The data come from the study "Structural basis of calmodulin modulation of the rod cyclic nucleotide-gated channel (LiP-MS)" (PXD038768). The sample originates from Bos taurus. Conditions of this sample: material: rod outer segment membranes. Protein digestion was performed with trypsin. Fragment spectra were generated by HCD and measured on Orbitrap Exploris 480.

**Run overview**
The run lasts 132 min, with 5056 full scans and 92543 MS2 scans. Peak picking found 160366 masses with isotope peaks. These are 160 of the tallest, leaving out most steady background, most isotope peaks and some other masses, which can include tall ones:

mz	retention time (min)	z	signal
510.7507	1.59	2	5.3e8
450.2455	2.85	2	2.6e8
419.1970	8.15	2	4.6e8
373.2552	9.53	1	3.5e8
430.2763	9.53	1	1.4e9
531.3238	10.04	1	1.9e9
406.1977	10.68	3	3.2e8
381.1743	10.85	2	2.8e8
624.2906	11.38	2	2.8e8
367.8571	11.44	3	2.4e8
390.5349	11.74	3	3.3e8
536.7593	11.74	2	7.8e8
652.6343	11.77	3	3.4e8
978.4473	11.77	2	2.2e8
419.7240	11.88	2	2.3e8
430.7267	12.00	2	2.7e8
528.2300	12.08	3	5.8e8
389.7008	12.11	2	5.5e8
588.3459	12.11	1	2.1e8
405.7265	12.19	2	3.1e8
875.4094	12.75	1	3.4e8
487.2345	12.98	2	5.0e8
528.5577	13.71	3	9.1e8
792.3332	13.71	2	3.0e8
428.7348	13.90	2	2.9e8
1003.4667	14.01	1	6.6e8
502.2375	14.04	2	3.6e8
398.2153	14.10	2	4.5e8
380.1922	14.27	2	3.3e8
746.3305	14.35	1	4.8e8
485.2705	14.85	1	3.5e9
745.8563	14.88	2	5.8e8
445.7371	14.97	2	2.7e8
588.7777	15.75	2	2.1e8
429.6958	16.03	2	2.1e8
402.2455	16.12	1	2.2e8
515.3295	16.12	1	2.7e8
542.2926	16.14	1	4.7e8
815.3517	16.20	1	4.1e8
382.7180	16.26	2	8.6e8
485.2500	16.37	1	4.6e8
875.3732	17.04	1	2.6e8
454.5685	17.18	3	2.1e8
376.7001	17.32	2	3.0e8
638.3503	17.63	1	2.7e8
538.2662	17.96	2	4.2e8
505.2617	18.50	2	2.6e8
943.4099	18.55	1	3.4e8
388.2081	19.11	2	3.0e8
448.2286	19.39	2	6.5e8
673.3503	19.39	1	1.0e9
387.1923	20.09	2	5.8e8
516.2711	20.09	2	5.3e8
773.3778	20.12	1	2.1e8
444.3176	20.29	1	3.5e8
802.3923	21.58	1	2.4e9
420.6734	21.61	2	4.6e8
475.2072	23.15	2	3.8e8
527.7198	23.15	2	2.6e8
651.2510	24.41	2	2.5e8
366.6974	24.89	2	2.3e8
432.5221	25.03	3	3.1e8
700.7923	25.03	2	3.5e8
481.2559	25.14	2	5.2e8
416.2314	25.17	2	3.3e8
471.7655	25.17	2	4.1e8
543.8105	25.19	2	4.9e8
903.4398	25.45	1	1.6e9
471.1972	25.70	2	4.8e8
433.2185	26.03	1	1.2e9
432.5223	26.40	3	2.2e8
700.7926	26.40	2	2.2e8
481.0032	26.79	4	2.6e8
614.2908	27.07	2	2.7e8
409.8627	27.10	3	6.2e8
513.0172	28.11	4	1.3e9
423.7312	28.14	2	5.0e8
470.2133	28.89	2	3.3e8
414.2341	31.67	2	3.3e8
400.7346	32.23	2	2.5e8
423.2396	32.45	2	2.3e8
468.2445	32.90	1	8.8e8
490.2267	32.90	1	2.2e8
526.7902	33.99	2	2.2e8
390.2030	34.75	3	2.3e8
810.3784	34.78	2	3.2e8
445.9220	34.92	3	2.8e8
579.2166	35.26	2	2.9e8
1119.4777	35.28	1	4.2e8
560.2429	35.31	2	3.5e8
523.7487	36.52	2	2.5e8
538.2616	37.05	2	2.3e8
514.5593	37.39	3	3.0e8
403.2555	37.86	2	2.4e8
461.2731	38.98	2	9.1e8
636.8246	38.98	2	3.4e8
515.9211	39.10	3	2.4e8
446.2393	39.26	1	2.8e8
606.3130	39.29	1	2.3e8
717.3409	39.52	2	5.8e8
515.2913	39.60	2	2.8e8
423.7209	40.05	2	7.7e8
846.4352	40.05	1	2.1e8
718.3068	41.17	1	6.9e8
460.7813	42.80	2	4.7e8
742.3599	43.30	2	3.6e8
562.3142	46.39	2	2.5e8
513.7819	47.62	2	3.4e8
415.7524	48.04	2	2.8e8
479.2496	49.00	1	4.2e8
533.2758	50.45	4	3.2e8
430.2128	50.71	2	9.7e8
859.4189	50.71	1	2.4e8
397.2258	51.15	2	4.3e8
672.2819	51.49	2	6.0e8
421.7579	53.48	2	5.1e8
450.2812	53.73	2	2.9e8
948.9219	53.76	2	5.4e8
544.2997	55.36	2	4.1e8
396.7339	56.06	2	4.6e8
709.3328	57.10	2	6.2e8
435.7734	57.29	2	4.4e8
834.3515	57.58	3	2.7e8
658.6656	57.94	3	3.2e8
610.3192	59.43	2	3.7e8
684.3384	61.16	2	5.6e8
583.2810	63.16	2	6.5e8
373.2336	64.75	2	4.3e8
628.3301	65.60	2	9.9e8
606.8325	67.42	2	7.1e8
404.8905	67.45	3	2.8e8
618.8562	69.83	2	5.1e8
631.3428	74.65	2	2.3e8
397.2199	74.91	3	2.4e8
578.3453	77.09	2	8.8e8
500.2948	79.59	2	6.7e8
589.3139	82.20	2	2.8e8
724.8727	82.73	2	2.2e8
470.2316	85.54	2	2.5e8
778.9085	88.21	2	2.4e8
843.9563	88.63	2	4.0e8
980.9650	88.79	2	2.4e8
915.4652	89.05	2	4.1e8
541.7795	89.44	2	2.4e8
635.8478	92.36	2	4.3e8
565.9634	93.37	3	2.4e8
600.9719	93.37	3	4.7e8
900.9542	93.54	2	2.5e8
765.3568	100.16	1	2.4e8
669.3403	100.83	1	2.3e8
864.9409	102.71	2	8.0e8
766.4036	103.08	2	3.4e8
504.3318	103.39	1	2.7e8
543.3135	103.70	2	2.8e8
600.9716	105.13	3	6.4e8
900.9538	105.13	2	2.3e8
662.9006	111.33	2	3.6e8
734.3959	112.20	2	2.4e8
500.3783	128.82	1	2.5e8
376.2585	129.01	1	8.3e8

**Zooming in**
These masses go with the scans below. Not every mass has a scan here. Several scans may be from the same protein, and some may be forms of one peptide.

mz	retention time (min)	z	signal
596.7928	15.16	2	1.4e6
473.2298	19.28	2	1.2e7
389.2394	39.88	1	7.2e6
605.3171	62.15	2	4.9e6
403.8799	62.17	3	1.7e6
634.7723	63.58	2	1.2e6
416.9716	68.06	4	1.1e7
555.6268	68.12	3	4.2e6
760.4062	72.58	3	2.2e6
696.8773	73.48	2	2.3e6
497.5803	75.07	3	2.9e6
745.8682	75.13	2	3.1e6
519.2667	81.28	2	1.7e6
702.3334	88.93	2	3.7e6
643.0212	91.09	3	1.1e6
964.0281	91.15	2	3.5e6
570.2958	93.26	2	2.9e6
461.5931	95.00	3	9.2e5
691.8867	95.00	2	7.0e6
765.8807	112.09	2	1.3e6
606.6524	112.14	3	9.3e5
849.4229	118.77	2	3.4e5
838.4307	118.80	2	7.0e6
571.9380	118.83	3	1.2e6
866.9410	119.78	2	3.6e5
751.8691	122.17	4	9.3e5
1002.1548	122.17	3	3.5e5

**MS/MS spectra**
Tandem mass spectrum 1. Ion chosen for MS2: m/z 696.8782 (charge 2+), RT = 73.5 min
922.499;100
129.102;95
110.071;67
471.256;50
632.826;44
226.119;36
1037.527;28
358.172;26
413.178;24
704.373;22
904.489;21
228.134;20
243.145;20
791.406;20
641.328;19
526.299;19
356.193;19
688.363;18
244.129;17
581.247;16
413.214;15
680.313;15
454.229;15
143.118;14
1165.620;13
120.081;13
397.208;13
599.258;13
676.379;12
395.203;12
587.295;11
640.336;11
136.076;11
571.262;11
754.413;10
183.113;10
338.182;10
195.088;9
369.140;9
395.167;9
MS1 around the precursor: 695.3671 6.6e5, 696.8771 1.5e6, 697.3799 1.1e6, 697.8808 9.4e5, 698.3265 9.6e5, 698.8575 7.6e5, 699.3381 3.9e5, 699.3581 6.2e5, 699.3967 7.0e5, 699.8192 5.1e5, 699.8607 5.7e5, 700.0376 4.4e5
Fragment assignments:
mz,ion
356.193,y_3 +HSL
413.214,y_4 +G
526.299,y_5 +L
641.328,y_6 +D
754.413,y_7 +L
922.499,y_9 +PA
1037.527,y_10 +D
1165.620,y_11 +K
640.336,y_12++ +N
228.134,b_2 +IN
471.256,b_4 +KD
338.182,y_3-H2O
395.203,y_4-H2O
904.489,y_9-H2O
454.229,b_4-NH3
688.363,parent-NH3++
195.088,internal-GH
243.145,internal-NK
244.129,internal-KD
358.172,internal-NKD
397.208,internal-DPAL
110.071,imm. H
Candidates:
#1 INKDPALDLGHSL (99%)
Protein: Retinal guanylyl cyclase 2 (GUCY2F, O02740)

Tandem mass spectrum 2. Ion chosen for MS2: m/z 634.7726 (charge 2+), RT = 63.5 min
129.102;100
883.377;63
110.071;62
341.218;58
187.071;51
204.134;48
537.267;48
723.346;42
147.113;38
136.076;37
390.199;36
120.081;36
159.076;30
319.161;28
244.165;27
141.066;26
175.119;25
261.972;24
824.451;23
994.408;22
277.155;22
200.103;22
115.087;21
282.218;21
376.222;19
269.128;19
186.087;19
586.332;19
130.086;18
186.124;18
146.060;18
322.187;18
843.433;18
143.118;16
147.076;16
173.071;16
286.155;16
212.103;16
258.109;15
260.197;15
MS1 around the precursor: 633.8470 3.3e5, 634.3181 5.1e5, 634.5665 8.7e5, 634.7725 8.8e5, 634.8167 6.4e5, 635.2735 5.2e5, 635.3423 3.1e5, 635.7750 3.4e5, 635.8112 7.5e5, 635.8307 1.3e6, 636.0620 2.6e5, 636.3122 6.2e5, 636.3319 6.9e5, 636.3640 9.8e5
Fragment assignments:
mz,ion
147.113,y_1 +K
204.134,y_2 +G
319.161,y_3 +D
390.199,y_4 +A
537.267,y_5 +F
723.346,y_6 +W
883.377,y_7 +C(cam)
187.071,b_2 +AD
258.109,b_3 +A
129.102,y_1-H2O
130.086,y_1-NH3
186.124,y_2-H2O
994.408,y_8-NH3
159.076,a_2
200.103,internal-AQ
120.081,imm. F
Candidates:
#1 ADAQC(cam)WFADGK (99%)
Protein: a variant or close relative of Retinal guanylyl cyclase 2 (GUCY2F, O02740)

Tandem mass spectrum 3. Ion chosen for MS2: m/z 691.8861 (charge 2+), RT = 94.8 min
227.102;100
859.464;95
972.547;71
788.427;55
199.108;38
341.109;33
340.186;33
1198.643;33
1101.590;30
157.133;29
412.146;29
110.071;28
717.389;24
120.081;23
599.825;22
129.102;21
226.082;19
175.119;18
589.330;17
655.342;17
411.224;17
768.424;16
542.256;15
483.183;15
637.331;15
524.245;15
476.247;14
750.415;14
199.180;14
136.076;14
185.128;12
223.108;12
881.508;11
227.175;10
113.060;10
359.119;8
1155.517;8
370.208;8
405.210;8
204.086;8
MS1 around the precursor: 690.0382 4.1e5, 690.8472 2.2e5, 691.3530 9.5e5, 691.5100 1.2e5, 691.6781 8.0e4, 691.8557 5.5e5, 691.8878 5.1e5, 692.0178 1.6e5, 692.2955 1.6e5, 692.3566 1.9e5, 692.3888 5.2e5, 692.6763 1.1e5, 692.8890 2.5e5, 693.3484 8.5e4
Fragment assignments:
mz,ion
175.119,y_1 +R
405.210,y_3 +TE
476.247,y_4 +A
589.330,y_5 +L
717.389,y_6 +Q
788.427,y_7 +A
859.464,y_8 +A
972.547,y_9 +I
1101.590,y_10 +E
1198.643,y_11 +P
599.825,y_11++
185.128,b_2 +AL
411.224,b_4 +PE
157.133,a_2
199.108,internal-PE-CO
227.102,internal-PE
340.186,internal-LPE
Candidates:
#1 ALPEIAAQLATER (99%)
Protein: Retinal guanylyl cyclase 2 (GUCY2F, O02740)

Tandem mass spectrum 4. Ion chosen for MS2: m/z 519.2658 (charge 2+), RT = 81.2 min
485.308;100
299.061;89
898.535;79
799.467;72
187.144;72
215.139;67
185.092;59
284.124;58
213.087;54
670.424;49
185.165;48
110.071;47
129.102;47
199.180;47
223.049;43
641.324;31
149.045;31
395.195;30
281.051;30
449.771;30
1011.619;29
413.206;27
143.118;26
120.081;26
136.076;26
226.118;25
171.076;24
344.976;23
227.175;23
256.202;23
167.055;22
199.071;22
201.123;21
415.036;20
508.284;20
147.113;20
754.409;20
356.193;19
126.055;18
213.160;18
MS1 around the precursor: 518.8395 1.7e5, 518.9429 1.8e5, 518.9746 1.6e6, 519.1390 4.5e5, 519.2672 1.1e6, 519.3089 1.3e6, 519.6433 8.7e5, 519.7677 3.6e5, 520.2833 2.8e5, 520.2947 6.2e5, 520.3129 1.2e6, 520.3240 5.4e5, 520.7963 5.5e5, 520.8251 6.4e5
Compared with scan 1, this peptide measures about 355.22 Da lighter. Recurring here: scan 1's y_3, y_6 and y_7.
Fragment assignments:
mz,ion
356.193,y_3 +HSL
641.324,y_6 +DLG
754.409,y_7 +L
213.087,b_2 +DP
284.124,b_3 +A
201.123,y_2-H2O
508.284,y_5-H2O
185.092,a_2
110.071,imm. H
Candidates:
#1 DPALDLGHSL (75%)
#2 another sequence or form (25%)
Protein: Retinal guanylyl cyclase 2 (GUCY2F, O02740), if the peptide is right

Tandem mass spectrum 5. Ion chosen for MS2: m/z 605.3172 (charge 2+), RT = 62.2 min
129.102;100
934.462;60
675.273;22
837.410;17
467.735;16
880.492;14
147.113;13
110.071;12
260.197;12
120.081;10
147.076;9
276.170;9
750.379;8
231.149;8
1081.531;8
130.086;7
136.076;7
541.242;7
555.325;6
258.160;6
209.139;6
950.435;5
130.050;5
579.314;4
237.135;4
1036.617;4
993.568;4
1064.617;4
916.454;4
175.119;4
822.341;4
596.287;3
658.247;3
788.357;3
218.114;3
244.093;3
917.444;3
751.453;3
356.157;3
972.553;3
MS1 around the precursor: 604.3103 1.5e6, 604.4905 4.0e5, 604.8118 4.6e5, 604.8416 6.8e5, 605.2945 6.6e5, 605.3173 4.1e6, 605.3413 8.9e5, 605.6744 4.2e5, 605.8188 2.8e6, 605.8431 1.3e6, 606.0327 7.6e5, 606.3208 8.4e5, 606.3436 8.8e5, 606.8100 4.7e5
Fragment assignments:
mz,ion
147.113,y_1 +K
260.197,y_2 +I
579.314,y_5 +FGD
750.379,y_7 +GN
837.410,y_8 +S
934.462,y_9 +P
467.735,y_9++
1081.531,y_10 +F
276.170,b_2 +KF
950.435,b_9
129.102,y_1-H2O
130.086,y_1-NH3
916.454,y_9-H2O
917.444,y_9-NH3
258.160,b_2-H2O
356.157,internal-PSGN
120.081,imm. F
Candidates:
#1 KFPSGNFGDIK (99%)
Protein: Retinal guanylyl cyclase 2 (GUCY2F, O02740)

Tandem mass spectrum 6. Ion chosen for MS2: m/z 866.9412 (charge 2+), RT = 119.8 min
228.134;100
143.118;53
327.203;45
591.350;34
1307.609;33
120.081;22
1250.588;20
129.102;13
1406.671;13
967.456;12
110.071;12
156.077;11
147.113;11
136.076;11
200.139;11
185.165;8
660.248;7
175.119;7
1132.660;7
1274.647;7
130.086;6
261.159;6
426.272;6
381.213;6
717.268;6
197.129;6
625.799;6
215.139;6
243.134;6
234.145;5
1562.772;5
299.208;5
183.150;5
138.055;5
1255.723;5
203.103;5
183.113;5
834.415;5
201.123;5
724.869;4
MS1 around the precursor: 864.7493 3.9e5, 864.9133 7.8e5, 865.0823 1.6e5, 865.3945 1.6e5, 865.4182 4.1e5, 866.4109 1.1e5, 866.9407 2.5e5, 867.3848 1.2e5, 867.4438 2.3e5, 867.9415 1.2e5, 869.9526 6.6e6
Fragment assignments:
mz,ion
147.113,y_1 +K
234.145,y_2 +S
381.213,y_3 +F
591.350,y_5 +PL
967.456,y_8 +TC(cam)D
1250.588,y_10 +PW
625.799,y_10++
1307.609,y_11 +G
1406.671,y_12 +V
1562.772,y_14 +GV
228.134,b_2 +(cam)-IG
327.203,b_3 +V
426.272,b_4 +V
129.102,y_1-H2O
130.086,y_1-NH3
143.118,a_1
200.139,a_2
299.208,a_3
261.159,internal-LF
660.248,internal-PWTC(cam)D
120.081,imm. F
Candidates:
#1 (cam)-IGVVGPWTC(cam)DPLFSK (85%)
#2 another sequence or form (15%)
Protein: Retinal guanylyl cyclase 2 (GUCY2F, O02740)

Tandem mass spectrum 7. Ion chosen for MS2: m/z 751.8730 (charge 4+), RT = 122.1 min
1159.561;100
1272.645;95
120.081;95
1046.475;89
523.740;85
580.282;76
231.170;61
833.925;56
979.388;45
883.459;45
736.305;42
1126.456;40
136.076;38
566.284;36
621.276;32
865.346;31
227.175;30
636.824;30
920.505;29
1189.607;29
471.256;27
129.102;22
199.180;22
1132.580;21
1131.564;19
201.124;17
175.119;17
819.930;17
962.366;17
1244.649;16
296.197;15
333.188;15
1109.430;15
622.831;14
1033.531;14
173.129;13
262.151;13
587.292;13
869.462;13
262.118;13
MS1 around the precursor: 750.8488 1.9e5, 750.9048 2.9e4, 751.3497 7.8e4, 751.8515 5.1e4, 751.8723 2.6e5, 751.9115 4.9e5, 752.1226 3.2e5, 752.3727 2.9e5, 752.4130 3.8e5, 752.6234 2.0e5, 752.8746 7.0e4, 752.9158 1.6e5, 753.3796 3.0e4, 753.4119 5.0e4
Fragment assignments:
mz,ion
175.119,y_1 +R
262.151,y_2 +S
333.188,y_3 +A
621.276,y_5 +C(cam)Q
736.305,y_6 +D
865.346,y_7 +E
979.388,y_8 +N
1126.456,y_9 +F
471.256,b_4
833.925,b_15++
883.459,b_16++ +V
962.366,y_8-NH3
1109.430,y_9-NH3
120.081,imm. F
136.076,imm. Y
Candidates:
#1 INKDPALDLGHSLEYVIFNEDC(cam)QASR (90%)
Protein: Retinal guanylyl cyclase 2 (GUCY2F, O02740)

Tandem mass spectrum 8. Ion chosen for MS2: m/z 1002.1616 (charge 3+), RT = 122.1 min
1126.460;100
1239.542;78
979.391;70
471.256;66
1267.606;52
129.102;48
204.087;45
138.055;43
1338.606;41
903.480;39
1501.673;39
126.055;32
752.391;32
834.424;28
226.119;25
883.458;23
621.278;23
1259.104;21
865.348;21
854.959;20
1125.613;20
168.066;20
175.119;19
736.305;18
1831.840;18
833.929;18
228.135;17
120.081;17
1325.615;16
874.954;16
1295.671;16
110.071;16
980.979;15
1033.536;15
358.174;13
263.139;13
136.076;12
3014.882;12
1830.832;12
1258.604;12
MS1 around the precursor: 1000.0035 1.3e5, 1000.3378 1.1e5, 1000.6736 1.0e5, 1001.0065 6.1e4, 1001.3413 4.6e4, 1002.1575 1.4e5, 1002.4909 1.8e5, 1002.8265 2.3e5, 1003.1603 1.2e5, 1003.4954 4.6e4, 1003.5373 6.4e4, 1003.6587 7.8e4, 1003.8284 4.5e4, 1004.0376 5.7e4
The same neutral mass as scan 7, at another charge and at about the same time. The peaks in common include scan 7's b_15++, b_16++, y_1, y_5, y_6, y_7, y_8 and y_9.
Fragment assignments:
mz,ion
175.119,y_1 +R
621.278,y_5
736.305,y_6 +D
865.348,y_7 +E
979.391,y_8 +N
1126.460,y_9 +F
1239.542,y_10 +I
1338.606,y_11 +V
1501.673,y_12 +Y
1830.832,y_15 +SLE
1267.606,y_22++
228.135,b_2 +IN
471.256,b_4 +KD
752.391,b_14++
833.929,b_15++ +Y
883.458,b_16++ +V
1258.604,y_22-H2O++
874.954,b_16-NH3++
263.139,internal-YV
358.174,internal-NKD
110.071,imm. H
120.081,imm. F
136.076,imm. Y
834.424,b_15++ isotope
1259.104,y_22-H2O++ isotope
1831.840,y_15 isotope
Candidates:
#1 INKDPALDLGHSLEYVIFNEDC(cam)QASR (90%)
Protein: Retinal guanylyl cyclase 2 (GUCY2F, O02740)

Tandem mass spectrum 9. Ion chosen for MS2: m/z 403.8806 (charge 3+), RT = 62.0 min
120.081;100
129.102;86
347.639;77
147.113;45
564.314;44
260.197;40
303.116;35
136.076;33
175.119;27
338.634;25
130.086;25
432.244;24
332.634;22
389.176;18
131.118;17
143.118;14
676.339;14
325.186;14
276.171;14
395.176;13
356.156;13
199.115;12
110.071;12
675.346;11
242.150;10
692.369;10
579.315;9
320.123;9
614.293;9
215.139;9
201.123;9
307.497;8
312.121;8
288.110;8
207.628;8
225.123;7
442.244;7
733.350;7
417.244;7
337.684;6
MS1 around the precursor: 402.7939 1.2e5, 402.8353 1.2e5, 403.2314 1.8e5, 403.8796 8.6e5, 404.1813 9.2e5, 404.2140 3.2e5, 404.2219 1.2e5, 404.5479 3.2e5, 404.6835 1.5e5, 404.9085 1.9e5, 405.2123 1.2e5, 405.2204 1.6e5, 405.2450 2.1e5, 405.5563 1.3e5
Same neutral mass as scan 5, in a different charge state and at about the same time. The peaks in common include that scan's b_2, y_1, y_2 and y_5.
Fragment assignments:
mz,ion
147.113,y_1 +K
260.197,y_2 +I
432.244,y_4 +GD
579.315,y_5 +F
276.171,b_2 +KF
129.102,y_1-H2O
130.086,y_1-NH3
675.346,y_6-H2O
733.350,y_7-NH3
442.244,b_4-H2O
614.293,b_6-NH3
320.123,internal-FGD
356.156,internal-PSGN
120.081,imm. F
Candidates:
#1 KFPSGNFGDIK (99%)
Protein: Retinal guanylyl cyclase 2 (GUCY2F, O02740)

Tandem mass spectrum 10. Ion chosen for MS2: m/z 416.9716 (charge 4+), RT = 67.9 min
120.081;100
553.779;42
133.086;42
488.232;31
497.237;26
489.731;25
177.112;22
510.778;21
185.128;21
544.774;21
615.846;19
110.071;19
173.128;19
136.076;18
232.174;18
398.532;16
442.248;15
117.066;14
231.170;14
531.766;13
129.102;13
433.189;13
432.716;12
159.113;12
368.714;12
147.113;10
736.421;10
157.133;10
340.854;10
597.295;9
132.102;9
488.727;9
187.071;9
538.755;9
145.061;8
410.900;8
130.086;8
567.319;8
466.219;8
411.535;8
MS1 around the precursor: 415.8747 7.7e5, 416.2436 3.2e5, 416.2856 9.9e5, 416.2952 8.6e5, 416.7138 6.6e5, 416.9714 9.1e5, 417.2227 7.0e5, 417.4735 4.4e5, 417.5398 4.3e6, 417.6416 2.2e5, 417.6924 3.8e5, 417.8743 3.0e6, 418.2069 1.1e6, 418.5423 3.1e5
Fragment assignments:
mz,ion
736.421,y_7
368.714,y_7++
442.248,y_8++ +F
510.778,y_9++ +H
340.854,y_9+++
567.319,y_10++ +I
615.846,y_11++ +P
410.900,y_11+++
110.071,imm. H
120.081,imm. F
Candidates:
#1 FGETPIHFPGGRPPR (90%)
Protein: Retinal guanylyl cyclase 2 (GUCY2F, O02740)

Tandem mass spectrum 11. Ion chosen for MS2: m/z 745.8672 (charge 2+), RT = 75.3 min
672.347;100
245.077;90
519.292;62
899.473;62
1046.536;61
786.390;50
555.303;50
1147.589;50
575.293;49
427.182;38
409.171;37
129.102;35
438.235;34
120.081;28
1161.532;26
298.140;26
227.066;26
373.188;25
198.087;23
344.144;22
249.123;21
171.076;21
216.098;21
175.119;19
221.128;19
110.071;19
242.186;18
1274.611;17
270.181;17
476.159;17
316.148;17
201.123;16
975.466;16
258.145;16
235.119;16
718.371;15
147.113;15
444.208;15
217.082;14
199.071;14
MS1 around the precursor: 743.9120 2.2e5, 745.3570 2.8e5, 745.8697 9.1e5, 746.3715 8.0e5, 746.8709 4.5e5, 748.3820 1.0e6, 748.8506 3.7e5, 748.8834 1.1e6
Fragment assignments:
mz,ion
147.113,y_1 +K
438.235,y_4 +FGS
575.293,y_5 +H
672.347,y_6 +P
786.390,y_7 +N
899.473,y_8 +I
1046.536,y_9 +F
1147.589,y_10 +T
245.077,b_2 +ED
344.144,b_3 +V
129.102,y_1-H2O
227.066,b_2-H2O
427.182,b_4-H2O
217.082,a_2
316.148,a_3
201.123,internal-VT
221.128,internal-TF-CO
235.119,internal-PH
249.123,internal-TF
110.071,imm. H
120.081,imm. F
Candidates:
#1 EDVTFINPHFGSK (99%)
Protein: Retinal guanylyl cyclase 2 (GUCY2F, O02740)

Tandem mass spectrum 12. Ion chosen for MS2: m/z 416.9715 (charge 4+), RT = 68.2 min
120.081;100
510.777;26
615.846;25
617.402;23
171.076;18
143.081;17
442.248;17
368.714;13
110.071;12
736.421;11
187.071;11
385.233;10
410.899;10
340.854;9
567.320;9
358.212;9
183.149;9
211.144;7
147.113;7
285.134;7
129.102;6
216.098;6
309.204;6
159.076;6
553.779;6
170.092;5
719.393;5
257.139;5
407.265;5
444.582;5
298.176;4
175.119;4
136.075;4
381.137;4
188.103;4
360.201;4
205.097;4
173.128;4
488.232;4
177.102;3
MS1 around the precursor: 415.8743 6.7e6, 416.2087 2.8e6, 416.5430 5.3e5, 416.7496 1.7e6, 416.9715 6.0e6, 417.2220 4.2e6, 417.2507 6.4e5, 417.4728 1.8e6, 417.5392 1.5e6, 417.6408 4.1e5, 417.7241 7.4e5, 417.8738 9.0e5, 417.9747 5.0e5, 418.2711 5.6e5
Same precursor as scan 10 and at about the same time. The peaks in common include scan 10's y_7, y_7++, y_8++, y_9++, y_9+++, y_10++, y_11++ and y_11+++.
Fragment assignments:
mz,ion
175.119,y_1 +R
736.421,y_7
368.714,y_7++
442.248,y_8++ +F
510.777,y_9++ +H
340.854,y_9+++
567.320,y_10++ +I
615.846,y_11++ +P
410.899,y_11+++
444.582,y_12+++ +T
205.097,b_2 +FG
719.393,y_7-NH3
360.201,y_7-NH3++
177.102,a_2
159.076,internal-GE-CO
183.149,internal-PI-CO
187.071,internal-GE
211.144,internal-PI
257.139,internal-HF-CO
285.134,internal-HF
110.071,imm. H
120.081,imm. F
Candidates:
#1 FGETPIHFPGGRPPR (99%)
Protein: Retinal guanylyl cyclase 2 (GUCY2F, O02740)

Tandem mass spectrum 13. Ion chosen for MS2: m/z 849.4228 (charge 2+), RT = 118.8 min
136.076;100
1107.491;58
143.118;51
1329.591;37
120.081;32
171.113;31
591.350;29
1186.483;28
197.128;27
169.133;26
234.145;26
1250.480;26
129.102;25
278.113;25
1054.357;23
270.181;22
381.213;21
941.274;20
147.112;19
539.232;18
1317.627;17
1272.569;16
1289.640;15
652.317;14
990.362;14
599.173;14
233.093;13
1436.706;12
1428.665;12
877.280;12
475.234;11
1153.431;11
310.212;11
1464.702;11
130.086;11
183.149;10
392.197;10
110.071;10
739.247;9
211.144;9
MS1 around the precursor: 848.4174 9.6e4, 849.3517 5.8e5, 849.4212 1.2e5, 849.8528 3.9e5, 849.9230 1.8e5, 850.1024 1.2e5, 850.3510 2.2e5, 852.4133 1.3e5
Relative to scan 6, the neutral mass is about 35.04 Da lighter. Recurring here: scan 6's y_1, y_2, y_3 and y_5. Shifted by that mass: scan 6's y_11 to 1272.569 (y_10 here).
Fragment assignments:
mz,ion
147.112,y_1 +K
234.145,y_2 +S
381.213,y_3 +F
591.350,y_5 +PL
1272.569,y_10
1329.591,y_11 +G
1428.665,y_12 +V
171.113,b_2 +IG
270.181,b_3 +V
1107.491,b_10
1317.627,b_12 +PL
1464.702,b_13 +F
129.102,y_1-H2O
130.086,y_1-NH3
143.118,a_2
1289.640,a_12
1436.706,a_13
183.149,internal-PL-CO
211.144,internal-PL
120.081,imm. F
Candidates:
#1 IGVVGPWTC(cam)DPLFSK plus a sodium ion in place of a proton (+21.982 Da), site not determined (90%)
Protein: Retinal guanylyl cyclase 2 (GUCY2F, O02740)

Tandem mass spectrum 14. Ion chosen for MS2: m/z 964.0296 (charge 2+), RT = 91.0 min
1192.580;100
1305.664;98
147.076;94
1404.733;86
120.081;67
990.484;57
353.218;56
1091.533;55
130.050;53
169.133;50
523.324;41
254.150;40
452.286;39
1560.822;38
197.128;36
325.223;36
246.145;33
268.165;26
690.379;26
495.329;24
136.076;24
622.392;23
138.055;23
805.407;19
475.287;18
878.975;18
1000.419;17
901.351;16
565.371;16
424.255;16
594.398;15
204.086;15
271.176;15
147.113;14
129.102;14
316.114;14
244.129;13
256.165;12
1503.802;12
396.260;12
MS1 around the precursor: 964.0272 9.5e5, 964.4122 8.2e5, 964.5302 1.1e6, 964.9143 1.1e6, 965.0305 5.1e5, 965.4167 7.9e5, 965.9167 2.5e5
Fragment assignments:
mz,ion
147.113,y_1 +K
475.287,y_4 +SIQ
690.379,y_6 +SQ
805.407,y_7 +D
990.484,y_9 +GQ
1091.533,y_10 +T
1192.580,y_11 +T
1305.664,y_12 +L
1404.733,y_13 +V
1503.802,y_14 +V
1560.822,y_15 +G
878.975,y_17++ +PV
268.165,b_3 +GLP
424.255,b_5 +VG
523.324,b_6 +V
622.392,b_7 +V
129.102,y_1-H2O
396.260,a_5
495.329,a_6
594.398,a_7
169.133,internal-PV-CO
197.128,internal-PV
254.150,internal-PVG
256.165,internal-VGV
353.218,internal-PVGV
452.286,internal-PVGVV
565.371,internal-PVGVVL
Candidates:
#1 GLPVGVVLTTGQDSQSIQK (99%)
Protein: Retinal guanylyl cyclase 2 (GUCY2F, O02740)

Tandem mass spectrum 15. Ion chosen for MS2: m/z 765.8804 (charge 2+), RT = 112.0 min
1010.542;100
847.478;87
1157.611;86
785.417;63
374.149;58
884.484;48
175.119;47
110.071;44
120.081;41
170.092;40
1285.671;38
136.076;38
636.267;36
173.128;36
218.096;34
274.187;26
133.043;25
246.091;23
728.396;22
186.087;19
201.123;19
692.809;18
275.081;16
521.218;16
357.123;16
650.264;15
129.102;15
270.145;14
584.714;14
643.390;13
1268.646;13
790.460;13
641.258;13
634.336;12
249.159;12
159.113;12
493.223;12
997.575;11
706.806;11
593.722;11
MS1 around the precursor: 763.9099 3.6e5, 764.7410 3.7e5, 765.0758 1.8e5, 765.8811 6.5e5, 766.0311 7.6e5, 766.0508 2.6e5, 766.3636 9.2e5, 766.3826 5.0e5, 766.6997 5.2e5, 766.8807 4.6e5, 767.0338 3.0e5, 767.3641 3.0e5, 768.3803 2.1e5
Fragment assignments:
mz,ion
175.119,y_1 +R
643.390,y_5
790.460,y_6 +F
847.478,y_7 +G
1010.542,y_8 +Y
1157.611,y_9 +F
1285.671,y_10 +Q
246.091,b_2 +NM
374.149,b_3 +Q
521.218,b_4 +F
1268.646,y_10-NH3
357.123,b_3-NH3
218.096,a_2
493.223,a_4
120.081,imm. F
136.076,imm. Y
Candidates:
#1 NMQFYGFNQLIR (99%)
Protein: a variant or close relative of Retinal guanylyl cyclase 2 (GUCY2F, O02740)

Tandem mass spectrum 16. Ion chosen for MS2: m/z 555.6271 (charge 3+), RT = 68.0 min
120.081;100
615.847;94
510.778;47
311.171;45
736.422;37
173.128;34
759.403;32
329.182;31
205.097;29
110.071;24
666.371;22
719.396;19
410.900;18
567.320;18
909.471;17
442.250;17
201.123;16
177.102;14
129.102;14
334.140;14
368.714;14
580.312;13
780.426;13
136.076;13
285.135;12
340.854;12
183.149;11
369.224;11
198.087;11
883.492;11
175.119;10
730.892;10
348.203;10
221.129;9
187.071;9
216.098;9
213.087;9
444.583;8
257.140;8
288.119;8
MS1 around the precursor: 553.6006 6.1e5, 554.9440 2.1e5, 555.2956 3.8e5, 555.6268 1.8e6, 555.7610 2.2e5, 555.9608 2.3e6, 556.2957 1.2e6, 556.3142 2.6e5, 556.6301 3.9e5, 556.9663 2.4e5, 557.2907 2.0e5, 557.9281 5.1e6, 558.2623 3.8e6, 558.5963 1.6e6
Same neutral mass as scan 10, at another charge and at about the same time. The peaks in common include that scan's y_7, y_7++, y_8++, y_9++, y_10++ and y_11++.
Fragment assignments:
mz,ion
175.119,y_1 +R
369.224,y_3 +PP
736.422,y_7
368.714,y_7++
883.492,y_8 +F
442.250,y_8++
510.778,y_9++ +H
567.320,y_10++ +I
615.847,y_11++ +P
666.371,y_12++ +T
444.583,y_12+++
730.892,y_13++ +E
759.403,y_14++ +G
205.097,b_2 +FG
334.140,b_3 +E
719.396,y_7-NH3
177.102,a_2
187.071,internal-GE
257.140,internal-HF-CO
285.135,internal-HF
288.119,internal-GET
348.203,internal-PIH
110.071,imm. H
120.081,imm. F
Candidates:
#1 FGETPIHFPGGRPPR (99%)
Protein: Retinal guanylyl cyclase 2 (GUCY2F, O02740)

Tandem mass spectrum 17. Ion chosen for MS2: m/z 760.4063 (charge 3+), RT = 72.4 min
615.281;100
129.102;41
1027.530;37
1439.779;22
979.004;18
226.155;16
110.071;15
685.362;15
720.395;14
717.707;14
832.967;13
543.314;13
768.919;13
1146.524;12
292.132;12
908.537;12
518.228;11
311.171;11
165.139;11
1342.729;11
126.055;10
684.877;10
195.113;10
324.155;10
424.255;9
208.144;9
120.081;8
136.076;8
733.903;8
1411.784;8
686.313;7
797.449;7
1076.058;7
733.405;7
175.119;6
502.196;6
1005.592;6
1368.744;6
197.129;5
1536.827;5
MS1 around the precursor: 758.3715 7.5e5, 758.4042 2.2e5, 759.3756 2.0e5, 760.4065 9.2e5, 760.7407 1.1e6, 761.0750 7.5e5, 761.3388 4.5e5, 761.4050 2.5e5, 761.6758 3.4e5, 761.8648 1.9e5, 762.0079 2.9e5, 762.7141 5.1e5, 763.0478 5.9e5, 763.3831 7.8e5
Fragment assignments:
mz,ion
292.132,y_2 +C(cam)L
518.228,y_4 +PE
615.281,y_5 +P
686.313,y_6 +A
1146.524,y_10
979.004,y_17++
1027.530,y_18++ +P
1076.058,y_19++ +P
717.707,y_19+++
226.155,b_2 +KP
797.449,b_14++
832.967,b_15++ +A
208.144,b_2-H2O
195.113,internal-PP
197.129,internal-PV
324.155,internal-PPE
110.071,imm. H
136.076,imm. Y
Candidates:
#1 KPPPVYRPVVPPEHAPPEC(cam)L (90%)
Protein: Retinal guanylyl cyclase 2 (GUCY2F, O02740)

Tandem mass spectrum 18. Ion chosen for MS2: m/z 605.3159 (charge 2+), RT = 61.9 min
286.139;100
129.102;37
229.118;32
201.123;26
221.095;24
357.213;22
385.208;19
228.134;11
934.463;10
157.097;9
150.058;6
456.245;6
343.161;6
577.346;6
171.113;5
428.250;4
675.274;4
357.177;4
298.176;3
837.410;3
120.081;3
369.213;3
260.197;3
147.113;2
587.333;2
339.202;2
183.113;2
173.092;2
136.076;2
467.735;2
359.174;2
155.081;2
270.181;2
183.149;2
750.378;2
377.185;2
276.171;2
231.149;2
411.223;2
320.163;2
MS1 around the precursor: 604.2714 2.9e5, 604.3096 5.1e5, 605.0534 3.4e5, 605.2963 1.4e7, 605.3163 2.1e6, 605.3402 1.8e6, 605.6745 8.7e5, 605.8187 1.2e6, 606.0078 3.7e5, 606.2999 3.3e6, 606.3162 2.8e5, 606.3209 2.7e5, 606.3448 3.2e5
Same precursor as scan 5 and at about the same time. The peaks in common include that scan's b_2, y_1, y_2, y_7, y_8, y_9 and y_9++.
Fragment assignments:
mz,ion
147.113,y_1 +K
260.197,y_2 +I
750.378,y_7
837.410,y_8 +S
934.463,y_9 +P
467.735,y_9++
276.171,b_2 +KF
129.102,y_1-H2O
357.213,y_3-H2O
120.081,imm. F
Candidates:
#1 KFPSGNFGDIK (90%)
Protein: Retinal guanylyl cyclase 2 (GUCY2F, O02740)

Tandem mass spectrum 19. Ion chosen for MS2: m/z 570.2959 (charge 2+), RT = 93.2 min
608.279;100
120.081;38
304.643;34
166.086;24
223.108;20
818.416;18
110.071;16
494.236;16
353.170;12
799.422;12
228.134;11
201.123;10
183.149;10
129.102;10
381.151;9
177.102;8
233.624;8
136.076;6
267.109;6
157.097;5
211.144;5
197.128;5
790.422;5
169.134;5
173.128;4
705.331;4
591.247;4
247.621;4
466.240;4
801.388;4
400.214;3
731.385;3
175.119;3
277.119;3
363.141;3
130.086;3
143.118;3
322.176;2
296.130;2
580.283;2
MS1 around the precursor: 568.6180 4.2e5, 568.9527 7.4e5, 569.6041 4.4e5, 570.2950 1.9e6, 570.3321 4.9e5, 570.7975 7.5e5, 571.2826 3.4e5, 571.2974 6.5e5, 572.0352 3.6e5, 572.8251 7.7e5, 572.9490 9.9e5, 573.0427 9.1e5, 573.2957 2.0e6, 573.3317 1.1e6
Fragment assignments:
mz,ion
166.086,y_1 +F
223.108,y_2 +G
322.176,y_3 +V
267.109,b_2 +HE
381.151,b_3 +N
494.236,b_4 +I
608.279,b_5 +N
304.643,b_5++
705.331,b_6 +P
353.170,b_6++
818.416,b_7 +L
363.141,b_3-H2O
591.247,b_5-NH3
296.130,b_5-NH3++
801.388,b_7-NH3
466.240,a_4
580.283,a_5
790.422,a_7
129.102,internal-VG-CO
157.097,internal-VG
183.149,internal-PL-CO
211.144,internal-PL
228.134,internal-NI
110.071,imm. H
120.081,imm. F
Candidates:
#1 HENINPLVGF (99%)
Protein: Retinal guanylyl cyclase 2 (GUCY2F, O02740)

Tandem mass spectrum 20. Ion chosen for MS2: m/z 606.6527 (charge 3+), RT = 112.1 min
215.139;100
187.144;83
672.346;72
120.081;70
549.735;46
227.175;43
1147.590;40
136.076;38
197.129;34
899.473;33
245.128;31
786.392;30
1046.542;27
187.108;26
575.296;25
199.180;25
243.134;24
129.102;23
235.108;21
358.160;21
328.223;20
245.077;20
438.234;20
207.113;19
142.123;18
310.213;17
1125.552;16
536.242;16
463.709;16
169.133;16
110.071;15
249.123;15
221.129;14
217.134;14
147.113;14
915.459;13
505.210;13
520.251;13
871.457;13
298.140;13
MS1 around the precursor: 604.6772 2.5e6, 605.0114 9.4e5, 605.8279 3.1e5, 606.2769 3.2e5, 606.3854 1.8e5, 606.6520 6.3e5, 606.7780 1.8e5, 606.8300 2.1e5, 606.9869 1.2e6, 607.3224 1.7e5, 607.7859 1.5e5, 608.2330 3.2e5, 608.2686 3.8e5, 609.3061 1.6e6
Compared with scan 11, this peptide measures about 327.22 Da heavier. Shared peaks include that scan's y_1, y_4, y_5, y_6, y_7, y_8, y_9 and y_10.
Fragment assignments:
mz,ion
147.113,y_1 +K
438.234,y_4 +FGS
575.296,y_5 +H
672.346,y_6 +P
786.392,y_7 +N
899.473,y_8 +I
1046.542,y_9 +F
1147.590,y_10 +T
215.139,b_2 +LT
328.223,b_3 +L
129.102,y_1-H2O
197.129,b_2-H2O
310.213,b_3-H2O
187.144,a_2
221.129,internal-TF-CO
243.134,internal-LE
245.077,internal-ED
249.123,internal-TF
358.160,internal-LED
110.071,imm. H
120.081,imm. F
Candidates:
#1 LTLEDVTFINPHFGSK (99%)
Protein: Retinal guanylyl cyclase 2 (GUCY2F, O02740)

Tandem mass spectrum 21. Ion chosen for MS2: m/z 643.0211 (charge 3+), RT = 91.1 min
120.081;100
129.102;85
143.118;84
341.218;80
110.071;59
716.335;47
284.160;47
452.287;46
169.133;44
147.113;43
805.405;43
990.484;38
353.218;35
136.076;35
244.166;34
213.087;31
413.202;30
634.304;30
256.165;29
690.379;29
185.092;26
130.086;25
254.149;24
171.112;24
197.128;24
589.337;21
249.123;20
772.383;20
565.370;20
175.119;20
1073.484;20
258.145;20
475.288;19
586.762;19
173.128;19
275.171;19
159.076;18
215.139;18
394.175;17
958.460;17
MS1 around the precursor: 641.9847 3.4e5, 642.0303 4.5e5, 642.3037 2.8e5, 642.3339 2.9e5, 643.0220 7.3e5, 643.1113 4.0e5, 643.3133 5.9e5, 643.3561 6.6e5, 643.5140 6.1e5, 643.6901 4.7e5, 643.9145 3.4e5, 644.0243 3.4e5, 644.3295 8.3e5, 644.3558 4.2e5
The same neutral mass as scan 14, in a different charge state and at about the same time. Shared peaks include that scan's y_1, y_4, y_6, y_7 and y_9.
Fragment assignments:
mz,ion
147.113,y_1 +K
275.171,y_2 +Q
475.288,y_4 +SI
690.379,y_6 +SQ
805.405,y_7 +D
990.484,y_9 +GQ
171.112,b_2 +GL
129.102,y_1-H2O
130.086,y_1-NH3
258.145,y_2-NH3
143.118,a_2
254.149,internal-PVG
256.165,internal-VGV
353.218,internal-PVGV
452.287,internal-PVGVV
565.370,internal-PVGVVL
Candidates:
#1 GLPVGVVLTTGQDSQSIQK (90%)
Protein: Retinal guanylyl cyclase 2 (GUCY2F, O02740)

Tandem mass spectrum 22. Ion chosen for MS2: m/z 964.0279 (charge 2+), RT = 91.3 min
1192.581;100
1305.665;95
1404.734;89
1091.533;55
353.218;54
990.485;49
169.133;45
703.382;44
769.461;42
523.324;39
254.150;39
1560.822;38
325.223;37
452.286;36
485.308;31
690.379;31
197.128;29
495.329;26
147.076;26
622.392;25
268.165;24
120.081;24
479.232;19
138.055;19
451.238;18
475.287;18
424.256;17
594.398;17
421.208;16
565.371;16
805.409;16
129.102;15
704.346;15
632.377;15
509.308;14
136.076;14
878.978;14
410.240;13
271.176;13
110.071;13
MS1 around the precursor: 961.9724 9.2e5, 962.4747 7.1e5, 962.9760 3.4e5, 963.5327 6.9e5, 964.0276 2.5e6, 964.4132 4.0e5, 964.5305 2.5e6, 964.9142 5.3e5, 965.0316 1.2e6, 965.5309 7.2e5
The same neutral mass as scan 21, in a different charge state and at about the same time. The peaks in common include scan 21's y_4, y_6, y_7 and y_9.
Fragment assignments:
mz,ion
475.287,y_4
690.379,y_6 +SQ
805.409,y_7 +D
990.485,y_9 +GQ
1091.533,y_10 +T
1192.581,y_11 +T
1305.665,y_12 +L
1404.734,y_13 +V
1560.822,y_15 +GV
878.978,y_17++ +PV
268.165,b_3 +GLP
424.256,b_5 +VG
523.324,b_6 +V
622.392,b_7 +V
129.102,y_1-H2O
495.329,a_6
594.398,a_7
169.133,internal-PV-CO
197.128,internal-PV
254.150,internal-PVG
353.218,internal-PVGV
452.286,internal-PVGVV
565.371,internal-PVGVVL
Candidates:
#1 GLPVGVVLTTGQDSQSIQK (99%)
Protein: Retinal guanylyl cyclase 2 (GUCY2F, O02740)

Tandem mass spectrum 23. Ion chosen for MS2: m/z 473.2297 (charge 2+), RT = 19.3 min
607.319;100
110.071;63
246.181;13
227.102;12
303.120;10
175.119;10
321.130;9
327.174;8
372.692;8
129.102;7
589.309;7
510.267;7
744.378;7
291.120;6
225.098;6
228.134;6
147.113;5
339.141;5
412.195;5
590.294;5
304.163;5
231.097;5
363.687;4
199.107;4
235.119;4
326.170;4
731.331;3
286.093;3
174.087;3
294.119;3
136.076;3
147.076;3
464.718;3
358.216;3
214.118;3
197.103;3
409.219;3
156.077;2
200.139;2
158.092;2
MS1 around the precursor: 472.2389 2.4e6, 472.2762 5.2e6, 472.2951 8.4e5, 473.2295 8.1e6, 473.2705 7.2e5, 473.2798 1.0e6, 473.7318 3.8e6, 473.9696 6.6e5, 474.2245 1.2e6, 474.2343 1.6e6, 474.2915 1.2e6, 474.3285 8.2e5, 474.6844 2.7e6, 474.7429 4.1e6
Fragment assignments:
mz,ion
175.119,y_1 +R
409.219,y_3 +FS
510.267,y_4 +T
607.319,y_5 +P
304.163,y_5++
744.378,y_6 +H
372.692,y_6++
339.141,b_3 +NSH
158.092,y_1-NH3
589.309,y_5-H2O
590.294,y_5-NH3
363.687,y_6-H2O++
321.130,b_3-H2O
174.087,a_2
464.718,parent-NH3++
197.103,internal-SH-CO
199.107,internal-PT
225.098,internal-SH
235.119,internal-HP
110.071,imm. H
Candidates:
#1 NSHPTFSR (99%)
Protein: Retinal guanylyl cyclase 2 (GUCY2F, O02740)

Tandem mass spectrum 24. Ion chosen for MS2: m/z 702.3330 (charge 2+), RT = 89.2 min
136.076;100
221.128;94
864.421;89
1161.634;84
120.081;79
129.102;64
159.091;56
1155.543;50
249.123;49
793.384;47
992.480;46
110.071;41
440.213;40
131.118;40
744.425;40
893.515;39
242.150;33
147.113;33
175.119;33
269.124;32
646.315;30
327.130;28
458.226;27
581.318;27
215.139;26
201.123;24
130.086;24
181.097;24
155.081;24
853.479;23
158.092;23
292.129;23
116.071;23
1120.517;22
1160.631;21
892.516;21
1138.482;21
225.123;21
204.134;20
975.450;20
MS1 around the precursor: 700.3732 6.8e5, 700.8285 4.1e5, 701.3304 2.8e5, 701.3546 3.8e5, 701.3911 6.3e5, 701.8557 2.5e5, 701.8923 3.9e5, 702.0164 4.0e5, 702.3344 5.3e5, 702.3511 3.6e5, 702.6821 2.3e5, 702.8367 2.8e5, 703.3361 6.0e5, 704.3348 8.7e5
Fragment assignments:
mz,ion
175.119,y_1 +R
646.315,y_6
793.384,y_7 +F
864.421,y_8 +A
992.480,y_9 +Q
1155.543,y_10 +Y
249.123,b_2 +TF
158.092,y_1-NH3
975.450,y_9-NH3
221.128,a_2
292.129,internal-YQ
120.081,imm. F
136.076,imm. Y
Candidates:
#1 TFYQAFEEAAAR (99%)
Protein: Retinal guanylyl cyclase 2 (GUCY2F, O02740)

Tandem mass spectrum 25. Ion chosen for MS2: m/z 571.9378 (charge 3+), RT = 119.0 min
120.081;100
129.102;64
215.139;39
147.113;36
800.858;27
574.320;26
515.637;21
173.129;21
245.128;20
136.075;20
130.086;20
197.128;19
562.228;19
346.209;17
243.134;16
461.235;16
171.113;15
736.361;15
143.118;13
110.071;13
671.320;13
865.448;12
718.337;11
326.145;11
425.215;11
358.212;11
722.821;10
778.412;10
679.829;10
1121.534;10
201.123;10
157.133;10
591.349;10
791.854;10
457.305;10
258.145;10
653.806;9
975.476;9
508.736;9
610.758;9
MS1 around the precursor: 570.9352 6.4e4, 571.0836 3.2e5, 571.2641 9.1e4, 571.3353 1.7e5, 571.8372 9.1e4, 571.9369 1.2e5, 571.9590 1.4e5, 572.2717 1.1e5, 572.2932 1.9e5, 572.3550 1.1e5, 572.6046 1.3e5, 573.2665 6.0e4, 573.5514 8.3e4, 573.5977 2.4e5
Fragment assignments:
mz,ion
147.113,y_1 +K
591.349,y_5
722.821,y_12++
800.858,y_14++ +GV
171.113,b_2 +IG
129.102,y_1-H2O
130.086,y_1-NH3
574.320,y_5-NH3
791.854,y_14-H2O++
143.118,a_2
358.212,internal-PLF
120.081,imm. F
Candidates:
#1 IGVVGPWTC(cam)DPLFSK and a calcium ion in place of two protons (+37.947 Da), position not fixed by the fragments (40%)
#2 another sequence or form (60%)
Protein: Retinal guanylyl cyclase 2 (GUCY2F, O02740), if the peptide is right

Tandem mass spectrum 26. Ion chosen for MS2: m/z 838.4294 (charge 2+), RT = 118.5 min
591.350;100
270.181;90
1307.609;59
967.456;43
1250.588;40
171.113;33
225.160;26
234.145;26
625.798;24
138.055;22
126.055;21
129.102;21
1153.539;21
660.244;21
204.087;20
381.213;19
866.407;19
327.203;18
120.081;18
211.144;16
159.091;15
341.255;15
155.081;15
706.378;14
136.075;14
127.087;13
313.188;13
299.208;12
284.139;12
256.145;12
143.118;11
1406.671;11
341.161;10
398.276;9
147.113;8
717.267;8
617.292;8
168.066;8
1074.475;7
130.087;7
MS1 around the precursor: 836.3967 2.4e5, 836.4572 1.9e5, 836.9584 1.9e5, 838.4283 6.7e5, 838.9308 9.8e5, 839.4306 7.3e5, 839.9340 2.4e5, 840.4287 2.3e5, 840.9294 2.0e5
Compared with scan 6, the neutral mass is about 57.02 Da lighter. Shared peaks include that scan's y_2, y_3, y_5, y_8, y_10, y_10++, y_11 and y_12. Shifted by that mass: that scan's b_2 to 171.113, b_3 to 270.181.
Fragment assignments:
mz,ion
147.113,y_1 +K
234.145,y_2 +S
381.213,y_3 +F
591.350,y_5 +PL
706.378,y_6 +D
866.407,y_7 +C(cam)
967.456,y_8 +T
1153.539,y_9 +W
1250.588,y_10 +P
625.798,y_10++
1307.609,y_11 +G
1406.671,y_12 +V
171.113,b_2 +IG
270.181,b_3 +V
129.102,y_1-H2O
130.087,y_1-NH3
143.118,a_2
127.087,internal-GP-CO
155.081,internal-GP
211.144,internal-PL
256.145,internal-PW-CO
284.139,internal-PW
313.188,internal-GVVG
341.161,internal-GPW
660.244,internal-PWTC(cam)D
120.081,imm. F
159.091,imm. W
Candidates:
#1 IGVVGPWTC(cam)DPLFSK (99%)
Protein: Retinal guanylyl cyclase 2 (GUCY2F, O02740)

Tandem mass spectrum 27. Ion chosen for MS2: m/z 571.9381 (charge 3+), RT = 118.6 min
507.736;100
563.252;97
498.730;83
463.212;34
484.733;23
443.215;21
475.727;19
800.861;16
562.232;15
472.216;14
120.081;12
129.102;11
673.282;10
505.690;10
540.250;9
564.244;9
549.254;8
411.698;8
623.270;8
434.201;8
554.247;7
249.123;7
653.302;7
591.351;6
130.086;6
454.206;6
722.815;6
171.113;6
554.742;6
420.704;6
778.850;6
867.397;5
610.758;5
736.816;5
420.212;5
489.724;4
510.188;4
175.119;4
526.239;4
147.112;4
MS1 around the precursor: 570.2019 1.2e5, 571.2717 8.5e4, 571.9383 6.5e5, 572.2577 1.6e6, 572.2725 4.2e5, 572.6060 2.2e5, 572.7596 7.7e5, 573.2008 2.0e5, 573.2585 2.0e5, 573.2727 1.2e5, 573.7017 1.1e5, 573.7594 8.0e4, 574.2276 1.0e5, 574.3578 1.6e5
Fragment assignments:
mz,ion
147.112,y_1 +K
591.351,y_5
673.282,y_11++
722.815,y_12++ +V
800.861,y_14++ +GV
171.113,b_2 +IG
129.102,y_1-H2O
130.086,y_1-NH3
120.081,imm. F
Candidates:
#1 IGVVGPWTC(cam)DPLFSK with a calcium ion in place of two protons (+37.947 Da); the site is not settled (40%)
#2 another sequence or form (60%)
Protein: Retinal guanylyl cyclase 2 (GUCY2F, O02740), if the peptide is right

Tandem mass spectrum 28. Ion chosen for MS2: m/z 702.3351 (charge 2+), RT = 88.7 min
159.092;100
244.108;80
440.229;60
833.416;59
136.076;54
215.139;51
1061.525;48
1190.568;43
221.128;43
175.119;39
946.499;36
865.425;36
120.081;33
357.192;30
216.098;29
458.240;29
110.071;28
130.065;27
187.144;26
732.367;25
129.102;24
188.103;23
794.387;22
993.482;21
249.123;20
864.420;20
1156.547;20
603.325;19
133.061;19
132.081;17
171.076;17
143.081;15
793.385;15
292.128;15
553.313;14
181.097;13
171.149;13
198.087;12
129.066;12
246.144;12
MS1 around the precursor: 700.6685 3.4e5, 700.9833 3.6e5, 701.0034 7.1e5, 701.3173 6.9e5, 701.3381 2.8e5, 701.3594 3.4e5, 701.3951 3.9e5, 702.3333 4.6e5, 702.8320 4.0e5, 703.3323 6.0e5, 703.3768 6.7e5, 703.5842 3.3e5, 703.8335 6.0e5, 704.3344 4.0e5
Same precursor as scan 24 and at about the same time. The peaks in common include scan 24's b_2, y_1, y_7 and y_8.
Fragment assignments:
mz,ion
175.119,y_1 +R
793.385,y_7
864.420,y_8 +A
249.123,b_2 +TF
221.128,a_2
120.081,imm. F
136.076,imm. Y
Candidates:
#1 TFYQAFEEAAAR (90%)
Protein: Retinal guanylyl cyclase 2 (GUCY2F, O02740)

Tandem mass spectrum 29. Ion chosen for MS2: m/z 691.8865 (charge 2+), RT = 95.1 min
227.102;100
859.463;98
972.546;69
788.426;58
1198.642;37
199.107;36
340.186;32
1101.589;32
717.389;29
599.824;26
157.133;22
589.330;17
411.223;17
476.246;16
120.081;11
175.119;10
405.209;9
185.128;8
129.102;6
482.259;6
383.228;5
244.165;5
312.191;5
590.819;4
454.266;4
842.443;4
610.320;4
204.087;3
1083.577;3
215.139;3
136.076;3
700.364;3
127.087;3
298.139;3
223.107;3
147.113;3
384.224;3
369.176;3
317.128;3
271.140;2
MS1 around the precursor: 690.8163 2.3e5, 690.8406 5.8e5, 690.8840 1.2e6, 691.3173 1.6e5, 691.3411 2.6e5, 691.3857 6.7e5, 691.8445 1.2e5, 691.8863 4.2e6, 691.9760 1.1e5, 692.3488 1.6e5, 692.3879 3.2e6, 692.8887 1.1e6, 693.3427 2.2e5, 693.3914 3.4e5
Same precursor as scan 3 and at about the same time. Recurring here: scan 3's y_5, y_6, y_7, y_8, y_9, y_10, y_11 and y_11++.
Fragment assignments:
mz,ion
175.119,y_1 +R
405.209,y_3 +TE
476.246,y_4 +A
589.330,y_5 +L
717.389,y_6 +Q
788.426,y_7 +A
859.463,y_8 +A
972.546,y_9 +I
1101.589,y_10 +E
1198.642,y_11 +P
599.824,y_11++
185.128,b_2 +AL
411.223,b_4 +PE
700.364,y_6-NH3
842.443,y_8-NH3
1083.577,y_10-H2O
590.819,y_11-H2O++
157.133,a_2
383.228,a_4
199.107,internal-PE-CO
227.102,internal-PE
271.140,internal-AAQ
340.186,internal-LPE
384.224,internal-IAAQ
482.259,internal-PEIAA
610.320,internal-PEIAAQ
Candidates:
#1 ALPEIAAQLATER (99%)
Protein: Retinal guanylyl cyclase 2 (GUCY2F, O02740)

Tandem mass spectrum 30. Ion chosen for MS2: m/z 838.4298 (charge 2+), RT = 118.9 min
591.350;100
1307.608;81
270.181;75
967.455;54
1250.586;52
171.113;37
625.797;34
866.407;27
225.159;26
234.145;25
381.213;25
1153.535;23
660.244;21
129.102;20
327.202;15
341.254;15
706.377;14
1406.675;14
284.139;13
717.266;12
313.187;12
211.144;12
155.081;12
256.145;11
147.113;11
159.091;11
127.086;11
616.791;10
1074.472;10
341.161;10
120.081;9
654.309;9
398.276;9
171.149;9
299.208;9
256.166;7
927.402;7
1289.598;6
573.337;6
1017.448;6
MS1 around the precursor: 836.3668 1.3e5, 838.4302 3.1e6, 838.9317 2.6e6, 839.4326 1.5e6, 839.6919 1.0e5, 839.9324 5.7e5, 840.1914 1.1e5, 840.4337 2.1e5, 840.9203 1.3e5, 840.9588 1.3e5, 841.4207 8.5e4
Same precursor as scan 26 and at about the same time. Recurring here: that scan's y_6, y_7, y_8, y_9, y_10, y_10++, y_11 and y_12.
Fragment assignments:
mz,ion
147.113,y_1 +K
234.145,y_2 +S
381.213,y_3 +F
591.350,y_5 +PL
706.377,y_6 +D
866.407,y_7 +C(cam)
967.455,y_8 +T
1153.535,y_9 +W
1250.586,y_10 +P
625.797,y_10++
1307.608,y_11 +G
654.309,y_11++
1406.675,y_12 +V
171.113,b_2 +IG
270.181,b_3 +V
129.102,y_1-H2O
573.337,y_5-H2O
616.791,y_10-H2O++
1289.598,y_11-H2O
127.086,internal-GP-CO
155.081,internal-GP
211.144,internal-PL
256.145,internal-PW-CO
256.166,internal-GVV
284.139,internal-PW
313.187,internal-GVVG
341.161,internal-GPW
660.244,internal-PWTC(cam)D
120.081,imm. F
159.091,imm. W
Candidates:
#1 IGVVGPWTC(cam)DPLFSK (99%)
Protein: Retinal guanylyl cyclase 2 (GUCY2F, O02740)

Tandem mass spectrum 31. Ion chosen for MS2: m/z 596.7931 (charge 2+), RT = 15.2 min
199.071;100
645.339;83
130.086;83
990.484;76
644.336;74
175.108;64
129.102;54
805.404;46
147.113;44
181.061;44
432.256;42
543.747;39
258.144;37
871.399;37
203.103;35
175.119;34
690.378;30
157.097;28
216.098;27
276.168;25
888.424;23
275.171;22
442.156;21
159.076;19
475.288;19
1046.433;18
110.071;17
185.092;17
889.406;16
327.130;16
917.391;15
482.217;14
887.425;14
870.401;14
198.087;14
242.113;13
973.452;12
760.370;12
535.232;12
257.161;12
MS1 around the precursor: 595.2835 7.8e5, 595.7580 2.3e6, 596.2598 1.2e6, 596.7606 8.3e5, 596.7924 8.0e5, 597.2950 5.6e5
Compared with scan 22, this peptide measures about 734.47 Da lighter. The peaks in common include scan 22's y_4, y_6, y_7 and y_9.
Fragment assignments:
mz,ion
147.113,y_1 +K
275.171,y_2 +Q
475.288,y_4 +SI
690.378,y_6 +SQ
805.404,y_7 +D
990.484,y_9 +GQ
203.103,b_2 +TT
129.102,y_1-H2O
130.086,y_1-NH3
257.161,y_2-H2O
258.144,y_2-NH3
973.452,y_9-NH3
185.092,b_2-H2O
242.113,b_3-H2O
175.108,a_2
Candidates:
#1 TTGQDSQSIQK (99%)
Protein: Retinal guanylyl cyclase 2 (GUCY2F, O02740)

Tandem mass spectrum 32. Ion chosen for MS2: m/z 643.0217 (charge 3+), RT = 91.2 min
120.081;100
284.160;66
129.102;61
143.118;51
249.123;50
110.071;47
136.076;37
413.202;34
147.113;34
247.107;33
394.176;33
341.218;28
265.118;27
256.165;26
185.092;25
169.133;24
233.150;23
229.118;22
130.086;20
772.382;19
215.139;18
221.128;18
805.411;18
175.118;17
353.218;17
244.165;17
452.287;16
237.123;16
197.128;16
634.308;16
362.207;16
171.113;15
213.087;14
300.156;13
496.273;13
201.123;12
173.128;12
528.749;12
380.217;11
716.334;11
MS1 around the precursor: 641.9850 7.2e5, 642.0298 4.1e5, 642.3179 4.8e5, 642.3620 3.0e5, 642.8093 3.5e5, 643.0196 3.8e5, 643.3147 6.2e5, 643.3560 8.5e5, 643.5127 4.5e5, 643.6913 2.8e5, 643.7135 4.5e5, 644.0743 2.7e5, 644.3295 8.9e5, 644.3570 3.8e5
Same precursor as scan 21 and at about the same time. The peaks in common include that scan's b_2, y_1 and y_7.
Fragment assignments:
mz,ion
147.113,y_1 +K
805.411,y_7
171.113,b_2 +GL
129.102,y_1-H2O
130.086,y_1-NH3
143.118,a_2
Candidates:
#1 GLPVGVVLTTGQDSQSIQK (60%)
#2 another sequence or form (40%)
Protein: Retinal guanylyl cyclase 2 (GUCY2F, O02740), if the peptide is right

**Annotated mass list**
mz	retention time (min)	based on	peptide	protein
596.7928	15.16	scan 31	TTGQDSQSIQK	GUCY2F
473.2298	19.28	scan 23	NSHPTFSR	GUCY2F
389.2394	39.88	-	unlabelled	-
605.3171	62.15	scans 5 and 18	KFPSGNFGDIK	GUCY2F
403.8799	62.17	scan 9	KFPSGNFGDIK	GUCY2F
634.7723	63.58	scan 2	ADAQC(cam)WFADGK	a variant or close relative of GUCY2F
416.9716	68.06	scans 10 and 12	FGETPIHFPGGRPPR	GUCY2F
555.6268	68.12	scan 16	FGETPIHFPGGRPPR	GUCY2F
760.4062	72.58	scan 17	KPPPVYRPVVPPEHAPPEC(cam)L	GUCY2F
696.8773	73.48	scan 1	INKDPALDLGHSL	GUCY2F
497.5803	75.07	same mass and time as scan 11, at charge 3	EDVTFINPHFGSK	GUCY2F
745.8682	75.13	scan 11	EDVTFINPHFGSK	GUCY2F
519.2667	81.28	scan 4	DPALDLGHSL (uncertain)	GUCY2F, if the peptide is right
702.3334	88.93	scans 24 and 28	TFYQAFEEAAAR	GUCY2F
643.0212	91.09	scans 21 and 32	GLPVGVVLTTGQDSQSIQK	GUCY2F
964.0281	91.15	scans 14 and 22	GLPVGVVLTTGQDSQSIQK	GUCY2F
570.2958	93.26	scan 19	HENINPLVGF	GUCY2F
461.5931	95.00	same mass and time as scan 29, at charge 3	ALPEIAAQLATER	GUCY2F
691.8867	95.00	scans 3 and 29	ALPEIAAQLATER	GUCY2F
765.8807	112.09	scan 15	NMQFYGFNQLIR	a variant or close relative of GUCY2F
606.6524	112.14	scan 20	LTLEDVTFINPHFGSK	GUCY2F
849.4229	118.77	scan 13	IGVVGPWTC(cam)DPLFSK, carrying a sodium ion in place of a proton (+21.982 Da) at an undetermined site	GUCY2F
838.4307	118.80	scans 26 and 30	IGVVGPWTC(cam)DPLFSK	GUCY2F
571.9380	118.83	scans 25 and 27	IGVVGPWTC(cam)DPLFSK and a calcium ion in place of two protons (+37.947 Da), position not fixed by the fragments (only a guess)	GUCY2F, if the peptide is right
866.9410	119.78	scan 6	(cam)-IGVVGPWTC(cam)DPLFSK	GUCY2F
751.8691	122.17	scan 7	INKDPALDLGHSLEYVIFNEDC(cam)QASR	GUCY2F
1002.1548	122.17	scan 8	INKDPALDLGHSLEYVIFNEDC(cam)QASR	GUCY2F

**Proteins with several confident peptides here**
- Scans 1, 2, 3, 5, 6, 7, 8, 9, 10, 11, 12, 13, 14, 15, 16, 17, 18, 19, 20, 21, 22, 23, 24, 26, 28, 29, 30 and 31: 16 peptides of Retinal guanylyl cyclase 2 (GUCY2F, O02740) or of its close relatives. Scans 4, 25, 27 and 32 may belong here too.